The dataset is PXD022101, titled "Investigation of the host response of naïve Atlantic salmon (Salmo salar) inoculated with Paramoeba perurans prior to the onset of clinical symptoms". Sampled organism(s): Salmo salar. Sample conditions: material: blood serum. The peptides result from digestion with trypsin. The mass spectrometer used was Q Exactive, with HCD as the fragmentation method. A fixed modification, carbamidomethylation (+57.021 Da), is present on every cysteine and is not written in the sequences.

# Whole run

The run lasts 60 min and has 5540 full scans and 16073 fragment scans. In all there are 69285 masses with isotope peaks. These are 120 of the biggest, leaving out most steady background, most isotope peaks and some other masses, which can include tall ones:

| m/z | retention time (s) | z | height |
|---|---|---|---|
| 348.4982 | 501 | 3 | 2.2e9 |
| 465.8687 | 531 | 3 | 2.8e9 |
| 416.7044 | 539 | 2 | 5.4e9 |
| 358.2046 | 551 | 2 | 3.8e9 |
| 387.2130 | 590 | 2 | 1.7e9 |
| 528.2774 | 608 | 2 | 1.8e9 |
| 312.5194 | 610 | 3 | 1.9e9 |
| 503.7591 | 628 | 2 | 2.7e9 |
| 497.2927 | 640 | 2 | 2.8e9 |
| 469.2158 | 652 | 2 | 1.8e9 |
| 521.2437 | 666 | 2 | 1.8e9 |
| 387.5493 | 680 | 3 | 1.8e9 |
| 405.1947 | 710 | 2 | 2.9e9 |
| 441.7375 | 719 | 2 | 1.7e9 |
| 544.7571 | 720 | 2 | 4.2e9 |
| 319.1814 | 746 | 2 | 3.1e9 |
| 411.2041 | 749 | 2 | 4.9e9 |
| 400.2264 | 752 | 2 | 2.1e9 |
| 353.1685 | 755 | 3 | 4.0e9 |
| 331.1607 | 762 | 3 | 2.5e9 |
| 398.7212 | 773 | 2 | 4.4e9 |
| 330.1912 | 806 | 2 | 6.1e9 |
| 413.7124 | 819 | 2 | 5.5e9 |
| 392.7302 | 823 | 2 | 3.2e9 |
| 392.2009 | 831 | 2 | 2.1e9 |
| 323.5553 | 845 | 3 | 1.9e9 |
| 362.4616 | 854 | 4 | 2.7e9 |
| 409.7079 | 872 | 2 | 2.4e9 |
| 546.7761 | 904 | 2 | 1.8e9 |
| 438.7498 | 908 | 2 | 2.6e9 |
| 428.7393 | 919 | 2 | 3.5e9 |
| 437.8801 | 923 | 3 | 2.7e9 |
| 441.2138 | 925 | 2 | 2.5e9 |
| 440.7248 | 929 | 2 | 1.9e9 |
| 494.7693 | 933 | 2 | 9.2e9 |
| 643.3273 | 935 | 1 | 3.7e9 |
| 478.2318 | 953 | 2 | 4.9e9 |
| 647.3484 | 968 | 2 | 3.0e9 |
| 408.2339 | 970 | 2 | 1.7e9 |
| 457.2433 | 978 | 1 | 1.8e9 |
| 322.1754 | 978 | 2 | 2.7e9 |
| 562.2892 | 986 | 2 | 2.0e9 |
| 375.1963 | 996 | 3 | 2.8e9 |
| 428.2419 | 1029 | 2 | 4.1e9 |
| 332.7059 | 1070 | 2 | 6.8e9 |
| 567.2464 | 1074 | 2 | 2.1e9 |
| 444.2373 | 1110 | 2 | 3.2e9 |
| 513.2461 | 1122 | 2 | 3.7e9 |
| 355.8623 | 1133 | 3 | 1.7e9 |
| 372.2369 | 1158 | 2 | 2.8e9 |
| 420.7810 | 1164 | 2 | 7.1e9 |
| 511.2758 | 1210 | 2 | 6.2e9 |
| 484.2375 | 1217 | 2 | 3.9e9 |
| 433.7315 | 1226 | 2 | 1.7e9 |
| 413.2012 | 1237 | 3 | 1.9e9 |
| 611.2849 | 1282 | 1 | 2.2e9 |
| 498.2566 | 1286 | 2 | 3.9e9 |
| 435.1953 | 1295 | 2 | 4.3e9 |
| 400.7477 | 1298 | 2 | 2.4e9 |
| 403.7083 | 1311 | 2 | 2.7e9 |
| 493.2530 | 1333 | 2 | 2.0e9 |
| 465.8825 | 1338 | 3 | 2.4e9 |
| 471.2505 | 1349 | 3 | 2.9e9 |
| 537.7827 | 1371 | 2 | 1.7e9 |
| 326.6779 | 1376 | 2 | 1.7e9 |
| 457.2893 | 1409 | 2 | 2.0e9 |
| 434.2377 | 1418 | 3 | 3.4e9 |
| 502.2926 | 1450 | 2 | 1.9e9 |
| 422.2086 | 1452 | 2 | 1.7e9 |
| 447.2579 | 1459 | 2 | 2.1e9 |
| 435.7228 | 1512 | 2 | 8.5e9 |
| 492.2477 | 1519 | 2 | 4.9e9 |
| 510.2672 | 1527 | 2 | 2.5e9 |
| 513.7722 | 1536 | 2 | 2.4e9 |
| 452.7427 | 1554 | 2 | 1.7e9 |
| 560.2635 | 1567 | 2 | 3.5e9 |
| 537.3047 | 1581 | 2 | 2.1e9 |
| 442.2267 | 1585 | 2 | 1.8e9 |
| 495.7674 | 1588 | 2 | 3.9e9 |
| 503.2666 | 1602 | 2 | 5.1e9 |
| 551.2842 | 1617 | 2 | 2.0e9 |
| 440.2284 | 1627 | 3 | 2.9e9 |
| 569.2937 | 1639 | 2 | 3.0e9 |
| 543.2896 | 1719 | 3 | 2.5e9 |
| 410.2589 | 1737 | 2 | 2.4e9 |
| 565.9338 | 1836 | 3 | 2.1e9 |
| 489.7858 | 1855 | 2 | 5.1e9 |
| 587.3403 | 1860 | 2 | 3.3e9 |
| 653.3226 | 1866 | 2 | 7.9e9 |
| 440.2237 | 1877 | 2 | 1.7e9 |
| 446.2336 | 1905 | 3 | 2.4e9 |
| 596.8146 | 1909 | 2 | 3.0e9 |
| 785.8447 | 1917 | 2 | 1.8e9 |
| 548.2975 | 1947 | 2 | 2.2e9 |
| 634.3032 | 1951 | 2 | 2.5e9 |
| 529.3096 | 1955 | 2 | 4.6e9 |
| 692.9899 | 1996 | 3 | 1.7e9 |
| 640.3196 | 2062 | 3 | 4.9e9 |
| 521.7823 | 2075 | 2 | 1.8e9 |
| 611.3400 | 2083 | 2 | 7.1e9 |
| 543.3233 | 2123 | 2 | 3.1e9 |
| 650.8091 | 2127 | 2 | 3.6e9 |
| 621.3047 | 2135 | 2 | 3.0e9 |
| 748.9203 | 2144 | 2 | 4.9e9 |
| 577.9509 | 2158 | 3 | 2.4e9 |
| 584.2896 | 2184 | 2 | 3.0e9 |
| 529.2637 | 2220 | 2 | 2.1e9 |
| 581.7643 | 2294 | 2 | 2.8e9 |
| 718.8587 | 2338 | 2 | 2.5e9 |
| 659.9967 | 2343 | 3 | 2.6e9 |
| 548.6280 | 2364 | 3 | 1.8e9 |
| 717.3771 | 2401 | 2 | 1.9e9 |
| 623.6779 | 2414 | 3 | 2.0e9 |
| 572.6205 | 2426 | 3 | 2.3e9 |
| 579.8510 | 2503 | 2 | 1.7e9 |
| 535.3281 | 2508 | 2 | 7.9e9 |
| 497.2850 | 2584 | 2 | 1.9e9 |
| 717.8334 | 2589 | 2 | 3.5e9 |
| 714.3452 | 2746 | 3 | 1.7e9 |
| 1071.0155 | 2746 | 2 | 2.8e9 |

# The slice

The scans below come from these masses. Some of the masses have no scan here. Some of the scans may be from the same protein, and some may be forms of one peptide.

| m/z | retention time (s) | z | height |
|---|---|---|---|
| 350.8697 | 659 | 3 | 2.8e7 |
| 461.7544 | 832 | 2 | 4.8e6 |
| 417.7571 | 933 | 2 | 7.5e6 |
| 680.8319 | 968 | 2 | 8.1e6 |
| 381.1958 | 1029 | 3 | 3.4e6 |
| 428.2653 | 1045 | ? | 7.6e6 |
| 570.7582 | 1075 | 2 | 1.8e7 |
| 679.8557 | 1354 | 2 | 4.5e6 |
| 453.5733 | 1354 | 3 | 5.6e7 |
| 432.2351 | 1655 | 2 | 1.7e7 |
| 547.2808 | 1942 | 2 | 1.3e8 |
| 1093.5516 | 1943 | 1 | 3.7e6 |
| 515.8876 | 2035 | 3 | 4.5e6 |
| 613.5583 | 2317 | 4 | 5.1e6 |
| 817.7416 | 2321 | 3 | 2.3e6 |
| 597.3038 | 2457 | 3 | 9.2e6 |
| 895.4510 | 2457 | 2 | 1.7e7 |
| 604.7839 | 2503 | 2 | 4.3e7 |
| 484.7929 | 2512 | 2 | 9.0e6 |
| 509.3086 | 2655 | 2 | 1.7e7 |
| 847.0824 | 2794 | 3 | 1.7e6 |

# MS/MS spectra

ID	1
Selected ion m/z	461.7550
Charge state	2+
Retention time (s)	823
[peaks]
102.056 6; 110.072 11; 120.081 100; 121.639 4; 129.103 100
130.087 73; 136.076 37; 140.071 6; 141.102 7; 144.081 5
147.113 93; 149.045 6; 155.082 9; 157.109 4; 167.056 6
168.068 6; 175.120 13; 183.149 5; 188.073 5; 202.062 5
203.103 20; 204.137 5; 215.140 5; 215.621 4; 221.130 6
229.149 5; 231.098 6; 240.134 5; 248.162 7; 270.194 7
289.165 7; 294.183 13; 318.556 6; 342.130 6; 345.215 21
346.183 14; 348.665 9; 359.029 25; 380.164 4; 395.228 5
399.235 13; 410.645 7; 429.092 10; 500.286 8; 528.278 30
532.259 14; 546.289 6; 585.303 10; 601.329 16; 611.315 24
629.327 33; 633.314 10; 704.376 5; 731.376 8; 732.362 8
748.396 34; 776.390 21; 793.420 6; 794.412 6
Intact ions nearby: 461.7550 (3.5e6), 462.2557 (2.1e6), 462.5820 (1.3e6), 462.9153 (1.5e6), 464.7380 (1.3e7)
Annotated peaks:
147.11  y1 +K
294.18  y2 +F
395.23  y3 +T
270.19  b2 +RI
399.24  b3 +E
528.28  b4 +E
629.33  b5 +T
776.39  b6 +F
129.10  y1-H2O
130.09  y1-NH3
748.40  y6-H2O
611.32  b5-H2O
500.29  a4
601.33  a5
203.10  internal-ET-CO
231.10  internal-ET
102.06  immonium E
120.08  immonium F
Likeliest peptide: RIEETFK [good, 95%]

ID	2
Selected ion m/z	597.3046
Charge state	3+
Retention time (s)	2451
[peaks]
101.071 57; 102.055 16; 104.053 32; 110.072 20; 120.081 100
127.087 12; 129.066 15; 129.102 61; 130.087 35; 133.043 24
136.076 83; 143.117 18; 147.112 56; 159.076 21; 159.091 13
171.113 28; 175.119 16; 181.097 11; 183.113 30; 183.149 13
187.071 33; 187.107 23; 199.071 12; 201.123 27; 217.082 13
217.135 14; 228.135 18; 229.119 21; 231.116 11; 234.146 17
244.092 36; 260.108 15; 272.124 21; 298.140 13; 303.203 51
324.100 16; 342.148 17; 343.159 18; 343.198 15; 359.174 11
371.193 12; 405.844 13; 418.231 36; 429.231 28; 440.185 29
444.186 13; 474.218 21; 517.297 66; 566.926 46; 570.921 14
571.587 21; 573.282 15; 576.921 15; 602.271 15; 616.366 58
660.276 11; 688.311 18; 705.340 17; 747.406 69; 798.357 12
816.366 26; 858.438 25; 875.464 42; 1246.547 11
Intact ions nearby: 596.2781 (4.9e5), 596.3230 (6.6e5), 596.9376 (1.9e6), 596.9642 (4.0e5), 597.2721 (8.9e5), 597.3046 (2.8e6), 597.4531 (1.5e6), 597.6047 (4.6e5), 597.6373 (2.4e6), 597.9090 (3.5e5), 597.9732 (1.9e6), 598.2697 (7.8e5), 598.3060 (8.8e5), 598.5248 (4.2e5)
Annotated peaks:
147.11  y1 +K
303.20  y3 +GV
418.23  y4 +D
517.30  y5 +V
616.37  y6 +V
747.41  y7 +M
875.46  y8 +Q
171.11  b2 +LG
474.22  b5 +SSE
573.28  b6 +V
688.31  b7 +D
816.37  b8 +Q
129.10  y1-H2O
130.09  y1-NH3
858.44  y8-NH3
429.23  y8-H2O++
798.36  b8-H2O
143.12  a2
272.12  internal-VDG
343.16  internal-VDQ
359.17  internal-VQM
371.19  internal-VVDG
101.07  immonium Q
102.06  immonium E
104.05  immonium M
Likeliest peptide: LGSSEVDQVQMVVDGVK [firm, 99%]

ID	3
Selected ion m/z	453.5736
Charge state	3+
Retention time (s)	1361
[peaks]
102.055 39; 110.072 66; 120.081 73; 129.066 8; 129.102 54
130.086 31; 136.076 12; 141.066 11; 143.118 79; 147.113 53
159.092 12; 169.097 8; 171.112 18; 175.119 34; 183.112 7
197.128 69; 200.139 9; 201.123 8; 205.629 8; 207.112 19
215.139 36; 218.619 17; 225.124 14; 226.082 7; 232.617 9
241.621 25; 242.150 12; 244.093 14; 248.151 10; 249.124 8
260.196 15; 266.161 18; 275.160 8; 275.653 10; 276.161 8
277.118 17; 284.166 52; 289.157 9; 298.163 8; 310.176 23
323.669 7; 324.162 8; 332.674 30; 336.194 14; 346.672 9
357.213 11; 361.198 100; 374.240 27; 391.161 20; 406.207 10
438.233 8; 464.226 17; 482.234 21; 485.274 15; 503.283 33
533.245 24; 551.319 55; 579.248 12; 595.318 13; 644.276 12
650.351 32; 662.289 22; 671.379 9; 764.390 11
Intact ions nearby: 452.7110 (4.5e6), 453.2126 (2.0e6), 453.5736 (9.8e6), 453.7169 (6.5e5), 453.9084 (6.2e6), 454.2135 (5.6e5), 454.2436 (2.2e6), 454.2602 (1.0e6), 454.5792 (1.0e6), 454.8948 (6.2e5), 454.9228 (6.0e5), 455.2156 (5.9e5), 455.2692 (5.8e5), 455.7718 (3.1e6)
Annotated peaks:
147.11  y1 +K
260.20  y2 +L
374.24  y3 +N
503.28  y4 +E
650.35  y5 +F
764.39  y6 +N
266.16  b2 +HK
482.23  b4 +TD
241.62  b4++
595.32  b5 +L
298.16  b5++
129.10  y1-H2O
130.09  y1-NH3
357.21  y3-NH3
485.27  y4-H2O
248.15  b2-H2O
464.23  b4-H2O
232.62  b4-H2O++
289.16  b5-H2O++
346.67  b6-NH3++
391.16  internal-NFE
102.06  immonium E
110.07  immonium H
120.08  immonium F
Likeliest peptide: HKTDLNFENLK [firm, 99%]

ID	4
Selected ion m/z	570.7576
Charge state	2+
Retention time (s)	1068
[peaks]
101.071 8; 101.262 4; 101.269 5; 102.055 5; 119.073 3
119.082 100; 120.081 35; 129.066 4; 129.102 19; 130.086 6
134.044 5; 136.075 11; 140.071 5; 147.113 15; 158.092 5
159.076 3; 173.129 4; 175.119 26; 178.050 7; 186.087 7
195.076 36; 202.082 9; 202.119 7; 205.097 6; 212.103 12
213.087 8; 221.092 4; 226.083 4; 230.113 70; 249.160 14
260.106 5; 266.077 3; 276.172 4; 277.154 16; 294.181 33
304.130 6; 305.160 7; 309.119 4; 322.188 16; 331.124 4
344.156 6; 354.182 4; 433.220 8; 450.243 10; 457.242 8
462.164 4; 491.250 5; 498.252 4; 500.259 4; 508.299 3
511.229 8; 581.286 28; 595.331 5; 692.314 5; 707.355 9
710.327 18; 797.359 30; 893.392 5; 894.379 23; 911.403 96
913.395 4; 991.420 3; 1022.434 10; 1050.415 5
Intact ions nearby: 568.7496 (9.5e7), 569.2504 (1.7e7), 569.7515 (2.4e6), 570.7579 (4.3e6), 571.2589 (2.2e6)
Annotated peaks:
175.12  y1 +R
322.19  y2 +F
450.24  y3 +Q
581.29  y4 +M
710.33  y5 +E
797.36  y6 +S
911.40  y7 +N
230.11  b2 +TQ
344.16  b3 +N
158.09  y1-NH3
305.16  y2-NH3
433.22  y3-NH3
692.31  y5-H2O
893.39  y7-H2O
894.38  y7-NH3
1022.43  y8-NH3
511.23  y8-H2O++
212.10  b2-H2O
213.09  b2-NH3
202.12  a2
202.08  internal-NS
260.11  internal-MQ
331.12  internal-NSE
462.16  internal-NSEM
101.07  immonium Q
102.06  immonium E
120.08  immonium F
Likeliest peptide: TQNSEMQFR [firm, 99%]

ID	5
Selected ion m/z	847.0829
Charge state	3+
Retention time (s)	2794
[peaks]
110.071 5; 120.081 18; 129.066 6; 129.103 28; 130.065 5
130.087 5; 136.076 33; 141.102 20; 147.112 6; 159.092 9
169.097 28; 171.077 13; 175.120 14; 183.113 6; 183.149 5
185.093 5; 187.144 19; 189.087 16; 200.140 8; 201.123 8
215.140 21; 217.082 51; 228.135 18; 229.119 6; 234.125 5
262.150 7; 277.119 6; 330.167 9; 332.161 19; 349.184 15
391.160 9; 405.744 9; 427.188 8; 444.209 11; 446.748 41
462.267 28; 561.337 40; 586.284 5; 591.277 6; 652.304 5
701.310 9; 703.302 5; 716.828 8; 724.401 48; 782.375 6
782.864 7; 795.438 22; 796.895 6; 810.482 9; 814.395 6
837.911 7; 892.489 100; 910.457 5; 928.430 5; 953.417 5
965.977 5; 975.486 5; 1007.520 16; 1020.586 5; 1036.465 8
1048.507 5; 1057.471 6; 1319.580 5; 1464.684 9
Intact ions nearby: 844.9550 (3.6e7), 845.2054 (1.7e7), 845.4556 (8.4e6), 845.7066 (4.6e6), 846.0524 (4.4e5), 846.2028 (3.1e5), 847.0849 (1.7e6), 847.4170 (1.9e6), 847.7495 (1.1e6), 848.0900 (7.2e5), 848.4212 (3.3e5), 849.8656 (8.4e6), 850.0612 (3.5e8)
Annotated peaks:
175.12  y1 +R
262.15  y2 +S
349.18  y3 +S
462.27  y4 +L
561.34  y5 +V
724.40  y6 +Y
795.44  y7 +A
892.49  y8 +P
446.75  y8++
1007.52  y9 +D
1464.68  y14
796.90  y15++ +K
910.46  y17++ +NL
1048.51  y19++ +FE
217.08  b2 +TD
330.17  b3 +L
444.21  b4 +N
591.28  b5 +F
332.16  y3-NH3
965.98  y18-H2O++
427.19  b4-NH3
703.30  b6-NH3
586.28  b11-H2O++
701.31  b13-H2O++
189.09  a2
141.10  internal-PA-CO
169.10  internal-PA
183.11  internal-LS-H2O
200.14  internal-LN-CO
201.12  internal-LS
228.14  internal-LN
229.12  internal-DL
277.12  internal-FE
391.16  internal-NFE
120.08  immonium F
136.08  immonium Y
Likeliest peptide: TDLNFENLKGGDDLDPAYVLSSR [firm, 99%]

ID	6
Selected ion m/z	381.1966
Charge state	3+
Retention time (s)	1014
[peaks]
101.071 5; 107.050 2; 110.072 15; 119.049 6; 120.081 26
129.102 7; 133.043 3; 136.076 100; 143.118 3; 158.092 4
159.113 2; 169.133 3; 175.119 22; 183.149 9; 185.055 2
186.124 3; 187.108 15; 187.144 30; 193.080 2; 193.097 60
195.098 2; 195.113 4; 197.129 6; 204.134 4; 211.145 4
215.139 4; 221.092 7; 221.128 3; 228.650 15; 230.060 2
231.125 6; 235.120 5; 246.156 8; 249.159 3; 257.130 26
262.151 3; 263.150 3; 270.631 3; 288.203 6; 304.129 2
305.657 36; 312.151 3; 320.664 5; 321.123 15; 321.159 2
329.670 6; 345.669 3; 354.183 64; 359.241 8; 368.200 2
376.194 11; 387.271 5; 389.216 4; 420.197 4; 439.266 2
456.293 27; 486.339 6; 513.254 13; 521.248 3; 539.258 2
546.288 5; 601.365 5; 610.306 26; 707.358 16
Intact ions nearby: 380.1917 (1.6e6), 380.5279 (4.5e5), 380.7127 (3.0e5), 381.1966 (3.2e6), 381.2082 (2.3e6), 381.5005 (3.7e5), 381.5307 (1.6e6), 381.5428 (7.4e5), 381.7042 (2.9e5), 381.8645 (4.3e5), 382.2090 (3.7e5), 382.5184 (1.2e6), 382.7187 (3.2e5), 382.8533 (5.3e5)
Annotated peaks:
175.12  y1 +R
262.15  y2 +S
376.19  y3 +N
513.25  y4 +H
257.13  y4++
610.31  y5 +P
305.66  y5++
707.36  y6 +P
354.18  y6++
221.09  b2 +GY
158.09  y1-NH3
345.67  y6-NH3++
304.13  b3-H2O
193.10  a2
183.15  internal-LP-CO
187.14  internal-TL-CO
195.11  internal-PP
197.13  internal-TL-H2O
211.15  internal-LP
215.14  internal-TL
235.12  internal-PH
110.07  immonium H
136.08  immonium Y
Likeliest peptide: GYTLPPHNSR [firm, 99%]

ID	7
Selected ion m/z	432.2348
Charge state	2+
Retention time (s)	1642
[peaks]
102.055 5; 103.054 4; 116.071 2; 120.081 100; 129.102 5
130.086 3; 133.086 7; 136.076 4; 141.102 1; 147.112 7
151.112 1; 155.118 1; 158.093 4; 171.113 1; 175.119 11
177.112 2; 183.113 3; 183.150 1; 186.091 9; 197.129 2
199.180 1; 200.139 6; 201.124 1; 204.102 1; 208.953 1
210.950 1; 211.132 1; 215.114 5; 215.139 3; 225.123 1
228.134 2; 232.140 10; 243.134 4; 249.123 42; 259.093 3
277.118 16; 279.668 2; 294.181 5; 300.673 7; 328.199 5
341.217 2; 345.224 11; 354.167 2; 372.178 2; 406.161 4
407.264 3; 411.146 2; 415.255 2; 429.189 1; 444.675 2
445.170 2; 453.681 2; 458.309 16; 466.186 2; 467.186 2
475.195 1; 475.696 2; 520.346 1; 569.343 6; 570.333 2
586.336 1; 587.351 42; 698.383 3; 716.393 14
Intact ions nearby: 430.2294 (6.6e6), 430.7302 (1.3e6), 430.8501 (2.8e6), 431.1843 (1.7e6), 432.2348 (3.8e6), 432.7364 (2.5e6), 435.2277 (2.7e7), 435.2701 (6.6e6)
Annotated peaks:
175.12  y1 +R
232.14  y2 +G
345.22  y3 +L
458.31  y4 +I
587.35  y5 +E
294.18  y5++
716.39  y6 +E
277.12  b2 +FE
406.16  b3 +E
158.09  y1-NH3
215.11  y2-NH3
328.20  y3-NH3
569.34  y5-H2O
698.38  y6-H2O
249.12  a2
171.11  internal-LG
215.14  internal-EI-CO
225.12  internal-EI-H2O
243.13  internal-EI
259.09  internal-EE
354.17  internal-EEI-H2O
372.18  internal-EEI
102.06  immonium E
120.08  immonium F
Likeliest peptide: FEEILGR [firm, 99%]

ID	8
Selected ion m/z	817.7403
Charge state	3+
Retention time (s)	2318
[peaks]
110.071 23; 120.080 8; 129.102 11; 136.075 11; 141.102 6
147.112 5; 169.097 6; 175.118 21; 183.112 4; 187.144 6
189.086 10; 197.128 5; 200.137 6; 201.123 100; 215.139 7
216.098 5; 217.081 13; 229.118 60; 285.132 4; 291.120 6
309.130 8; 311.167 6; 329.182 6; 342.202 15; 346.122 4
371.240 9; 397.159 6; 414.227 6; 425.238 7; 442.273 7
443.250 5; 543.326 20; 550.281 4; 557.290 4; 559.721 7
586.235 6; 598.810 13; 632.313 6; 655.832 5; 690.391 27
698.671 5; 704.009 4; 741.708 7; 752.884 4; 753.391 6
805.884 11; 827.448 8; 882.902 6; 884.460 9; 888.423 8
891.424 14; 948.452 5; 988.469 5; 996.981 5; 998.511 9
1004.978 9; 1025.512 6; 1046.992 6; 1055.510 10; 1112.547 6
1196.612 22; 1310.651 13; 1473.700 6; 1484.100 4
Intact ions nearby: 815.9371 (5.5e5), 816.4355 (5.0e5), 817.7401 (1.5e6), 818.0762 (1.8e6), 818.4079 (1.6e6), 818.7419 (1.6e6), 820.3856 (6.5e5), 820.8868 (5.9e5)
Annotated peaks:
175.12  y1 +R
371.24  y3 +PV
442.27  y4 +A
543.33  y5 +T
690.39  y6 +F
827.45  y7 +H
414.23  y7++
884.46  y8 +G
998.51  y9 +N
550.28  y10++ +T
1196.61  y11 +P
598.81  y11++
1310.65  y12 +N
655.83  y12++
1473.70  y13 +Y
805.88  y14++ +H
891.42  y16++ +GN
1004.98  y18++ +NI
1055.51  y19++ +T
704.01  y19+++
741.71  y20+++ +L
229.12  b2 +DI
342.20  b3 +L
443.25  b4 +T
557.29  b5 +N
882.90  y16-NH3++
1046.99  y19-NH3++
425.24  b4-H2O
201.12  a2
141.10  internal-AP-CO
169.10  internal-AP
187.14  internal-LT-CO
197.13  internal-PV
215.14  internal-LT
216.10  internal-TN
285.13  internal-HF
309.13  internal-GNH
311.17  internal-LTN-H2O
329.18  internal-LTN
110.07  immonium H
120.08  immonium F
136.08  immonium Y
Likeliest peptide: DILTNIGNHYNPTNGHFTAPVR [firm, 99%]

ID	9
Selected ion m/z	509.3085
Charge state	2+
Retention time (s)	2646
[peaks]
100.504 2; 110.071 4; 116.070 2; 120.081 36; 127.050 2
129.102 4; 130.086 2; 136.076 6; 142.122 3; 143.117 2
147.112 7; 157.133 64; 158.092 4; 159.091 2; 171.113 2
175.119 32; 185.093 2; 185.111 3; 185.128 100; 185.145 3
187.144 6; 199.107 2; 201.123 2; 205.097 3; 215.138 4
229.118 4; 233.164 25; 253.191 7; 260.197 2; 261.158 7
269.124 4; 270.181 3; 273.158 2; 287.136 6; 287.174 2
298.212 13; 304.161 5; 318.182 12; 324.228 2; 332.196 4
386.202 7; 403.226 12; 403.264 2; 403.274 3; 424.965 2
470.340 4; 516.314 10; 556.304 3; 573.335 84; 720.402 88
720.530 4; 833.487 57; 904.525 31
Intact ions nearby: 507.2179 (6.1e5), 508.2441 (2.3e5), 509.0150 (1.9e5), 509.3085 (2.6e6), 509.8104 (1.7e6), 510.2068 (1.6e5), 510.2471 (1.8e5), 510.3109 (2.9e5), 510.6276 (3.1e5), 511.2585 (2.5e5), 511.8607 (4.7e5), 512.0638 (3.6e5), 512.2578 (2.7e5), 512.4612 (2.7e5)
Annotated peaks:
175.12  y1 +R
304.16  y2 +E
403.23  y3 +V
516.31  y4 +I
573.34  y5 +G
287.17  y5++
720.40  y6 +F
833.49  y7 +L
904.53  y8 +A
185.13  b2 +IA
298.21  b3 +L
158.09  y1-NH3
287.14  y2-NH3
386.20  y3-NH3
556.30  y5-NH3
157.13  a2
143.12  internal-GI-CO
171.11  internal-GI
201.12  internal-VE-CO
205.10  internal-FG
229.12  internal-VE
233.16  internal-LF-CO
261.16  internal-LF
270.18  internal-GIV
318.18  internal-LFG
332.20  internal-ALF
120.08  immonium F
Likeliest peptide: IALFGIVER [firm, 99%]

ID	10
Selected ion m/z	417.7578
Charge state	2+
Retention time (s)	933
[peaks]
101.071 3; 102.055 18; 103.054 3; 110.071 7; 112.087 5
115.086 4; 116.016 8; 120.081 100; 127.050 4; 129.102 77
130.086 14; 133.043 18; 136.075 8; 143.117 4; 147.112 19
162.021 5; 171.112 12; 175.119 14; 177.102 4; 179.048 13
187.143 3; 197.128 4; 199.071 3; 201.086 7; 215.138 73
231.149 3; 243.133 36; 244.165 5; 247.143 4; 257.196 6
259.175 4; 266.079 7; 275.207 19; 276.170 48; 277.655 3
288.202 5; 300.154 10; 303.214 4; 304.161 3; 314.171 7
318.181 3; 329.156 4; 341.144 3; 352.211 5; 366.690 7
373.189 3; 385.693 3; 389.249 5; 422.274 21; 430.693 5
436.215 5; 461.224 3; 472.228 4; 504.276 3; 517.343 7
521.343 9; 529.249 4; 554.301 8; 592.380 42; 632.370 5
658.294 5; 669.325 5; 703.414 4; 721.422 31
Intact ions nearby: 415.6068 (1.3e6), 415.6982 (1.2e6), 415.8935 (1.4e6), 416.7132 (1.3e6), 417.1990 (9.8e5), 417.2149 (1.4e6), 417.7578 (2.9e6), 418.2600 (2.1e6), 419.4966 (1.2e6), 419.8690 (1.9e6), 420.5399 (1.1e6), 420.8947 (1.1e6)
Annotated peaks:
147.11  y1 +K
275.21  y2 +K
422.27  y3 +F
521.34  y4 +V
592.38  y5 +A
721.42  y6 +E
243.13  b2 +IE
314.17  b3 +A
129.10  y1-H2O
130.09  y1-NH3
257.20  y2-H2O
703.41  y6-H2O
352.21  y6-H2O++
215.14  a2
143.12  internal-AV-CO
171.11  internal-AV
201.09  internal-EA
247.14  internal-VF
276.17  internal-FK
300.15  internal-EAV
318.18  internal-AVF
102.06  immonium E
120.08  immonium F
Likeliest peptide: IEAVFKK [firm, 99%]

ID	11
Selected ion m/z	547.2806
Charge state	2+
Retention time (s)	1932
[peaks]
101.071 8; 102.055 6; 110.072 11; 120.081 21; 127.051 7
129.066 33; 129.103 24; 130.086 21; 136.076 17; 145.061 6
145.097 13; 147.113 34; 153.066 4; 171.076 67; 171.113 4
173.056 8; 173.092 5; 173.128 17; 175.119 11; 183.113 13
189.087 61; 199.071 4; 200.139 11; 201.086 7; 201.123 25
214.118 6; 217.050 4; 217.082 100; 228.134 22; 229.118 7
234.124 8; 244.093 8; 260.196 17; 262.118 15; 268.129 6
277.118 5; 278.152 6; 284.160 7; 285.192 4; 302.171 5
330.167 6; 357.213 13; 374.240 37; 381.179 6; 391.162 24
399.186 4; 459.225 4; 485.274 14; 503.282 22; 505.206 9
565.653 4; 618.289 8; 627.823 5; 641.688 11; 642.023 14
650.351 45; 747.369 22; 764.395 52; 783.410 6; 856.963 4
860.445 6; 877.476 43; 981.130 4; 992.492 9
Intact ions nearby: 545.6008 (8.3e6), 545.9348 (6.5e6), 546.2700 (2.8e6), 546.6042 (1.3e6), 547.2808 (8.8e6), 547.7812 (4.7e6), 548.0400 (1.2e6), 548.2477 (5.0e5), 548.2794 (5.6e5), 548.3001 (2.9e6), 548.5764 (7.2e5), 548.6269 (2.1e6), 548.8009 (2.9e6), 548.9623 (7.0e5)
Against scan 3, this peptide measures about 265.15 Da lighter. The peaks in common include scan 3's y1, y2, y3, y4, y5 and y6. Moved by the same mass: that scan's b4 to 217.08 (b2 here), b5 to 330.17 (b3 here).
Annotated peaks:
147.11  y1 +K
260.20  y2 +L
374.24  y3 +N
503.28  y4 +E
650.35  y5 +F
764.40  y6 +N
877.48  y7 +L
217.08  b2 +TD
330.17  b3 +L
129.10  y1-H2O
130.09  y1-NH3
357.21  y3-NH3
485.27  y4-H2O
747.37  y6-NH3
860.45  y7-NH3
199.07  b2-H2O
189.09  a2
302.17  a3
200.14  internal-LN-CO
201.12  internal-DL-CO
228.13  internal-LN
229.12  internal-DL
234.12  internal-NF-CO
244.09  internal-EN
262.12  internal-NF
277.12  internal-FE
391.16  internal-NFE
505.21  internal-NFEN
102.06  immonium E
120.08  immonium F
Likeliest peptide: TDLNFENLK [firm, 99%]

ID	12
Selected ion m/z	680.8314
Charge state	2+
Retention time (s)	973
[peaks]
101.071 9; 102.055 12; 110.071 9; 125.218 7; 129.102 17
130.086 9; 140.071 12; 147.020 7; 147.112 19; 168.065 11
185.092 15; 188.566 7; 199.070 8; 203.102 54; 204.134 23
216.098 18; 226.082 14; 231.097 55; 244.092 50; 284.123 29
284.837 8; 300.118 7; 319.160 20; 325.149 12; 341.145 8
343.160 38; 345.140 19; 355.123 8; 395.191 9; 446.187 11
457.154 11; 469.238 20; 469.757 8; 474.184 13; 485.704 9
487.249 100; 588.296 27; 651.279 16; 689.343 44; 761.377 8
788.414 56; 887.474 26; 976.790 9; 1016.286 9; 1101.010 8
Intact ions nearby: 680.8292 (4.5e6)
Annotated peaks:
147.11  y1 +K
204.13  y2 +G
319.16  y3 +D
487.25  y5 +PA
588.30  y6 +T
689.34  y7 +T
788.41  y8 +V
887.47  y9 +V
231.10  b2 +TE
345.14  b3 +N
474.18  b4 +E
129.10  y1-H2O
130.09  y1-NH3
469.24  y5-H2O
457.15  b4-NH3
203.10  a2
446.19  a4
216.10  internal-EN-CO
226.08  internal-EN-H2O
244.09  internal-EN
284.12  internal-PAD
325.15  internal-NEV-H2O
341.15  internal-PADG
343.16  internal-NEV
102.06  immonium E
Likeliest peptide: TENEVVTTPADGK [firm, 99%]

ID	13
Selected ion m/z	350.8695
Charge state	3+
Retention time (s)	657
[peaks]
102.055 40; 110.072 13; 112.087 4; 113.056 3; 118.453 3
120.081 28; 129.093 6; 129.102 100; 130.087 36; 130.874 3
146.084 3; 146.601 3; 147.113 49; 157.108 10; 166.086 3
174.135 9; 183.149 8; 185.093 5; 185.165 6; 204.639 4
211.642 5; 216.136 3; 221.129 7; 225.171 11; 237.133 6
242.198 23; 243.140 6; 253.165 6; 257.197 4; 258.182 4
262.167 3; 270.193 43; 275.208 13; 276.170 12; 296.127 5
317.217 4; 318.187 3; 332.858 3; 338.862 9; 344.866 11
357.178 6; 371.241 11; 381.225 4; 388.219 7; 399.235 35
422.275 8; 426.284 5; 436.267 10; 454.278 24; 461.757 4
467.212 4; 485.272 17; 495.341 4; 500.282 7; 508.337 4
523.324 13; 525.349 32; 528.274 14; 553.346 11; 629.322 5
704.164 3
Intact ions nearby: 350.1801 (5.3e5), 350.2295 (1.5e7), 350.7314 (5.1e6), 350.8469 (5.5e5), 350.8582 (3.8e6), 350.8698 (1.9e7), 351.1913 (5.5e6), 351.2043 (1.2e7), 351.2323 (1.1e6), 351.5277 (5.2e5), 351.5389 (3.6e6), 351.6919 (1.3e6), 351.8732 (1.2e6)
Against scan 1, this peptide measures about 128.09 Da heavier. The peaks in common include scan 1's b2, b3, b4, b5 and y1. Moved by the same mass: scan 1's y2 to 422.28 (y3 here), y3 to 523.32 (y4 here).
Annotated peaks:
147.11  y1 +K
275.21  y2 +K
422.28  y3 +F
211.64  y3++
523.32  y4 +T
262.17  y4++
270.19  b2 +RI
399.24  b3 +E
528.27  b4 +E
629.32  b5 +T
129.10  y1-H2O
130.09  y1-NH3
257.20  y2-H2O
258.18  y2-NH3
253.17  b2-NH3
381.23  b3-H2O
242.20  a2
371.24  a3
500.28  a4
344.87  parent-H2O+++
276.17  internal-FK
102.06  immonium E
112.09  immonium R-NH3
120.08  immonium F
Likeliest peptide: RIEETFKK [firm, 99%]

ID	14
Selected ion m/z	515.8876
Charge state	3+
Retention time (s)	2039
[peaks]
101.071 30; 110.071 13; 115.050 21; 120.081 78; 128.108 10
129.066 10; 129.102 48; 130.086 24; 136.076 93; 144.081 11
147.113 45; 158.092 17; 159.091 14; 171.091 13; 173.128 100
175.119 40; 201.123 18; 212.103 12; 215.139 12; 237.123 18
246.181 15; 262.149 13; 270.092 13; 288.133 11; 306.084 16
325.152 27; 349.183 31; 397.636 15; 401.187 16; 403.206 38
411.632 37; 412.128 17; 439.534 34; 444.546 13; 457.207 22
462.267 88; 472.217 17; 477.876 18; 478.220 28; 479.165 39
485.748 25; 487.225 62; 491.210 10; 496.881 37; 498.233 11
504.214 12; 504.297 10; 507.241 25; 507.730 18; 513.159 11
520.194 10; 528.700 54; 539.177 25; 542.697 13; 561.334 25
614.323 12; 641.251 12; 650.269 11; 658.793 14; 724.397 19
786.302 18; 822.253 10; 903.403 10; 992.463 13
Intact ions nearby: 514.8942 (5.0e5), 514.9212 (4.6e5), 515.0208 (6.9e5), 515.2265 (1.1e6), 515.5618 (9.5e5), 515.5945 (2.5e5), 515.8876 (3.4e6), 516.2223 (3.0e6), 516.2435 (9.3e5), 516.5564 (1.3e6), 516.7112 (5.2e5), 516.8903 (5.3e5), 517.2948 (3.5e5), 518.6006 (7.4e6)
Annotated peaks:
175.12  y1 +R
262.15  y2 +S
349.18  y3 +S
462.27  y4 +L
561.33  y5 +V
724.40  y6 +Y
658.79  y11++
439.53  y11+++
477.88  y12+++ +D
496.88  y13+++ +G
115.05  b2 +GG
822.25  b8
158.09  y1-NH3
136.08  immonium Y
Likeliest peptide: GGDDLDPNYVLSSR, carrying a calcium ion in place of two protons (+37.947 Da) at an undetermined site [good, 90%]

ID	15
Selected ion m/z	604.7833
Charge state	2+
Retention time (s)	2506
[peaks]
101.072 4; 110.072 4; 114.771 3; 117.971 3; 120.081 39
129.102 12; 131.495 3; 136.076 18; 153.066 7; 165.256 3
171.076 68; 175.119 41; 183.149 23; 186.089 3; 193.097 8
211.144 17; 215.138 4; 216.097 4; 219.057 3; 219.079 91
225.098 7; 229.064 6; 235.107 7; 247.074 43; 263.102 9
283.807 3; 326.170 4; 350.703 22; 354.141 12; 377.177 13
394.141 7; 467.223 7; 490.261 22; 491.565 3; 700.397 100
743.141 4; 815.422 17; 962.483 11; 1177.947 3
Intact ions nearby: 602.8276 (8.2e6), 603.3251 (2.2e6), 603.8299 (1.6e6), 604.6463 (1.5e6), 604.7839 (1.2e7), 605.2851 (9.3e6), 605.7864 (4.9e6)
Annotated peaks:
175.12  y1 +R
377.18  y3 +SD
490.26  y4 +I
700.40  y6 +PI
350.70  y6++
815.42  y7 +D
962.48  y8 +F
247.07  b2 +DM
394.14  b3 +F
229.06  b2-H2O
219.08  a2
183.15  internal-PI-CO
211.14  internal-PI
235.11  internal-FD-CO
263.10  internal-FD
326.17  internal-DPI
120.08  immonium F
Likeliest peptide: DMFDPIISDR [firm, 99%]

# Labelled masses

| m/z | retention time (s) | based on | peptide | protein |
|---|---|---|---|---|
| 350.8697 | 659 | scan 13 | RIEETFKK | ckm2 |
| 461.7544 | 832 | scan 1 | RIEETFK | ckm2 |
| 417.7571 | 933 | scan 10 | IEAVFKK | a variant or close relative of ckm2 |
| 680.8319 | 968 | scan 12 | TENEVVTTPADGK | Complement C1q-like protein 2 isoform X1 (A0A1S3QZW3) |
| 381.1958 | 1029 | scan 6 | GYTLPPHNSR | ckm2 |
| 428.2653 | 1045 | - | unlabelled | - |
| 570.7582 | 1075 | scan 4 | TQNSEMQFR | Complement C1q-like protein 2 isoform X1 (A0A1S3QZW3) |
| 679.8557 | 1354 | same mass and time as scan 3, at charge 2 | HKTDLNFENLK | ckm2 |
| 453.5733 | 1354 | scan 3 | HKTDLNFENLK | ckm2 |
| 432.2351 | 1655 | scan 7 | FEEILGR | a variant or close relative of ckm2 |
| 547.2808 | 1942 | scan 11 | TDLNFENLK | ckm2 |
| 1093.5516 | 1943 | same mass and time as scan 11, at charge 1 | TDLNFENLK | ckm2 |
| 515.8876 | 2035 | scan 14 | GGDDLDPNYVLSSR plus a calcium ion in place of two protons (+37.947 Da), site not determined | ckm2 |
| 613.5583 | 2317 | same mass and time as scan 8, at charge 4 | DILTNIGNHYNPTNGHFTAPVR | Complement C1q-like protein 2 isoform X1 (A0A1S3QZW3) |
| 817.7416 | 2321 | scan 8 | DILTNIGNHYNPTNGHFTAPVR | Complement C1q-like protein 2 isoform X1 (A0A1S3QZW3) |
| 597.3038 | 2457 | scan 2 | LGSSEVDQVQMVVDGVK | ckm2 |
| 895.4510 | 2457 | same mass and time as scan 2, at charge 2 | LGSSEVDQVQMVVDGVK | ckm2 |
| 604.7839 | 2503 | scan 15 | DMFDPIISDR | a variant or close relative of ckm2 |
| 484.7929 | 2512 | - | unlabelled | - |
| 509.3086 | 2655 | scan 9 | IALFGIVER | Complement C1q-like protein 2 isoform X1 (A0A1S3QZW3) |
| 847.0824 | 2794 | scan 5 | TDLNFENLKGGDDLDPAYVLSSR | a variant or close relative of ckm2 |

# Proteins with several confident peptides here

- Scans 1, 2, 3, 5, 6, 7, 10, 11, 13, 14 and 15: 11 peptides of creatine kinase (ckm2, B5DGP0) or of its close relatives.
- Scans 4, 8, 9 and 12: 4 peptides of Complement C1q-like protein 2 isoform X1 (LOC106599027, A0A1S3QZW3). These scans cover residues 39-51, 92-100, 147-168 and 175-183 of its 255 residues.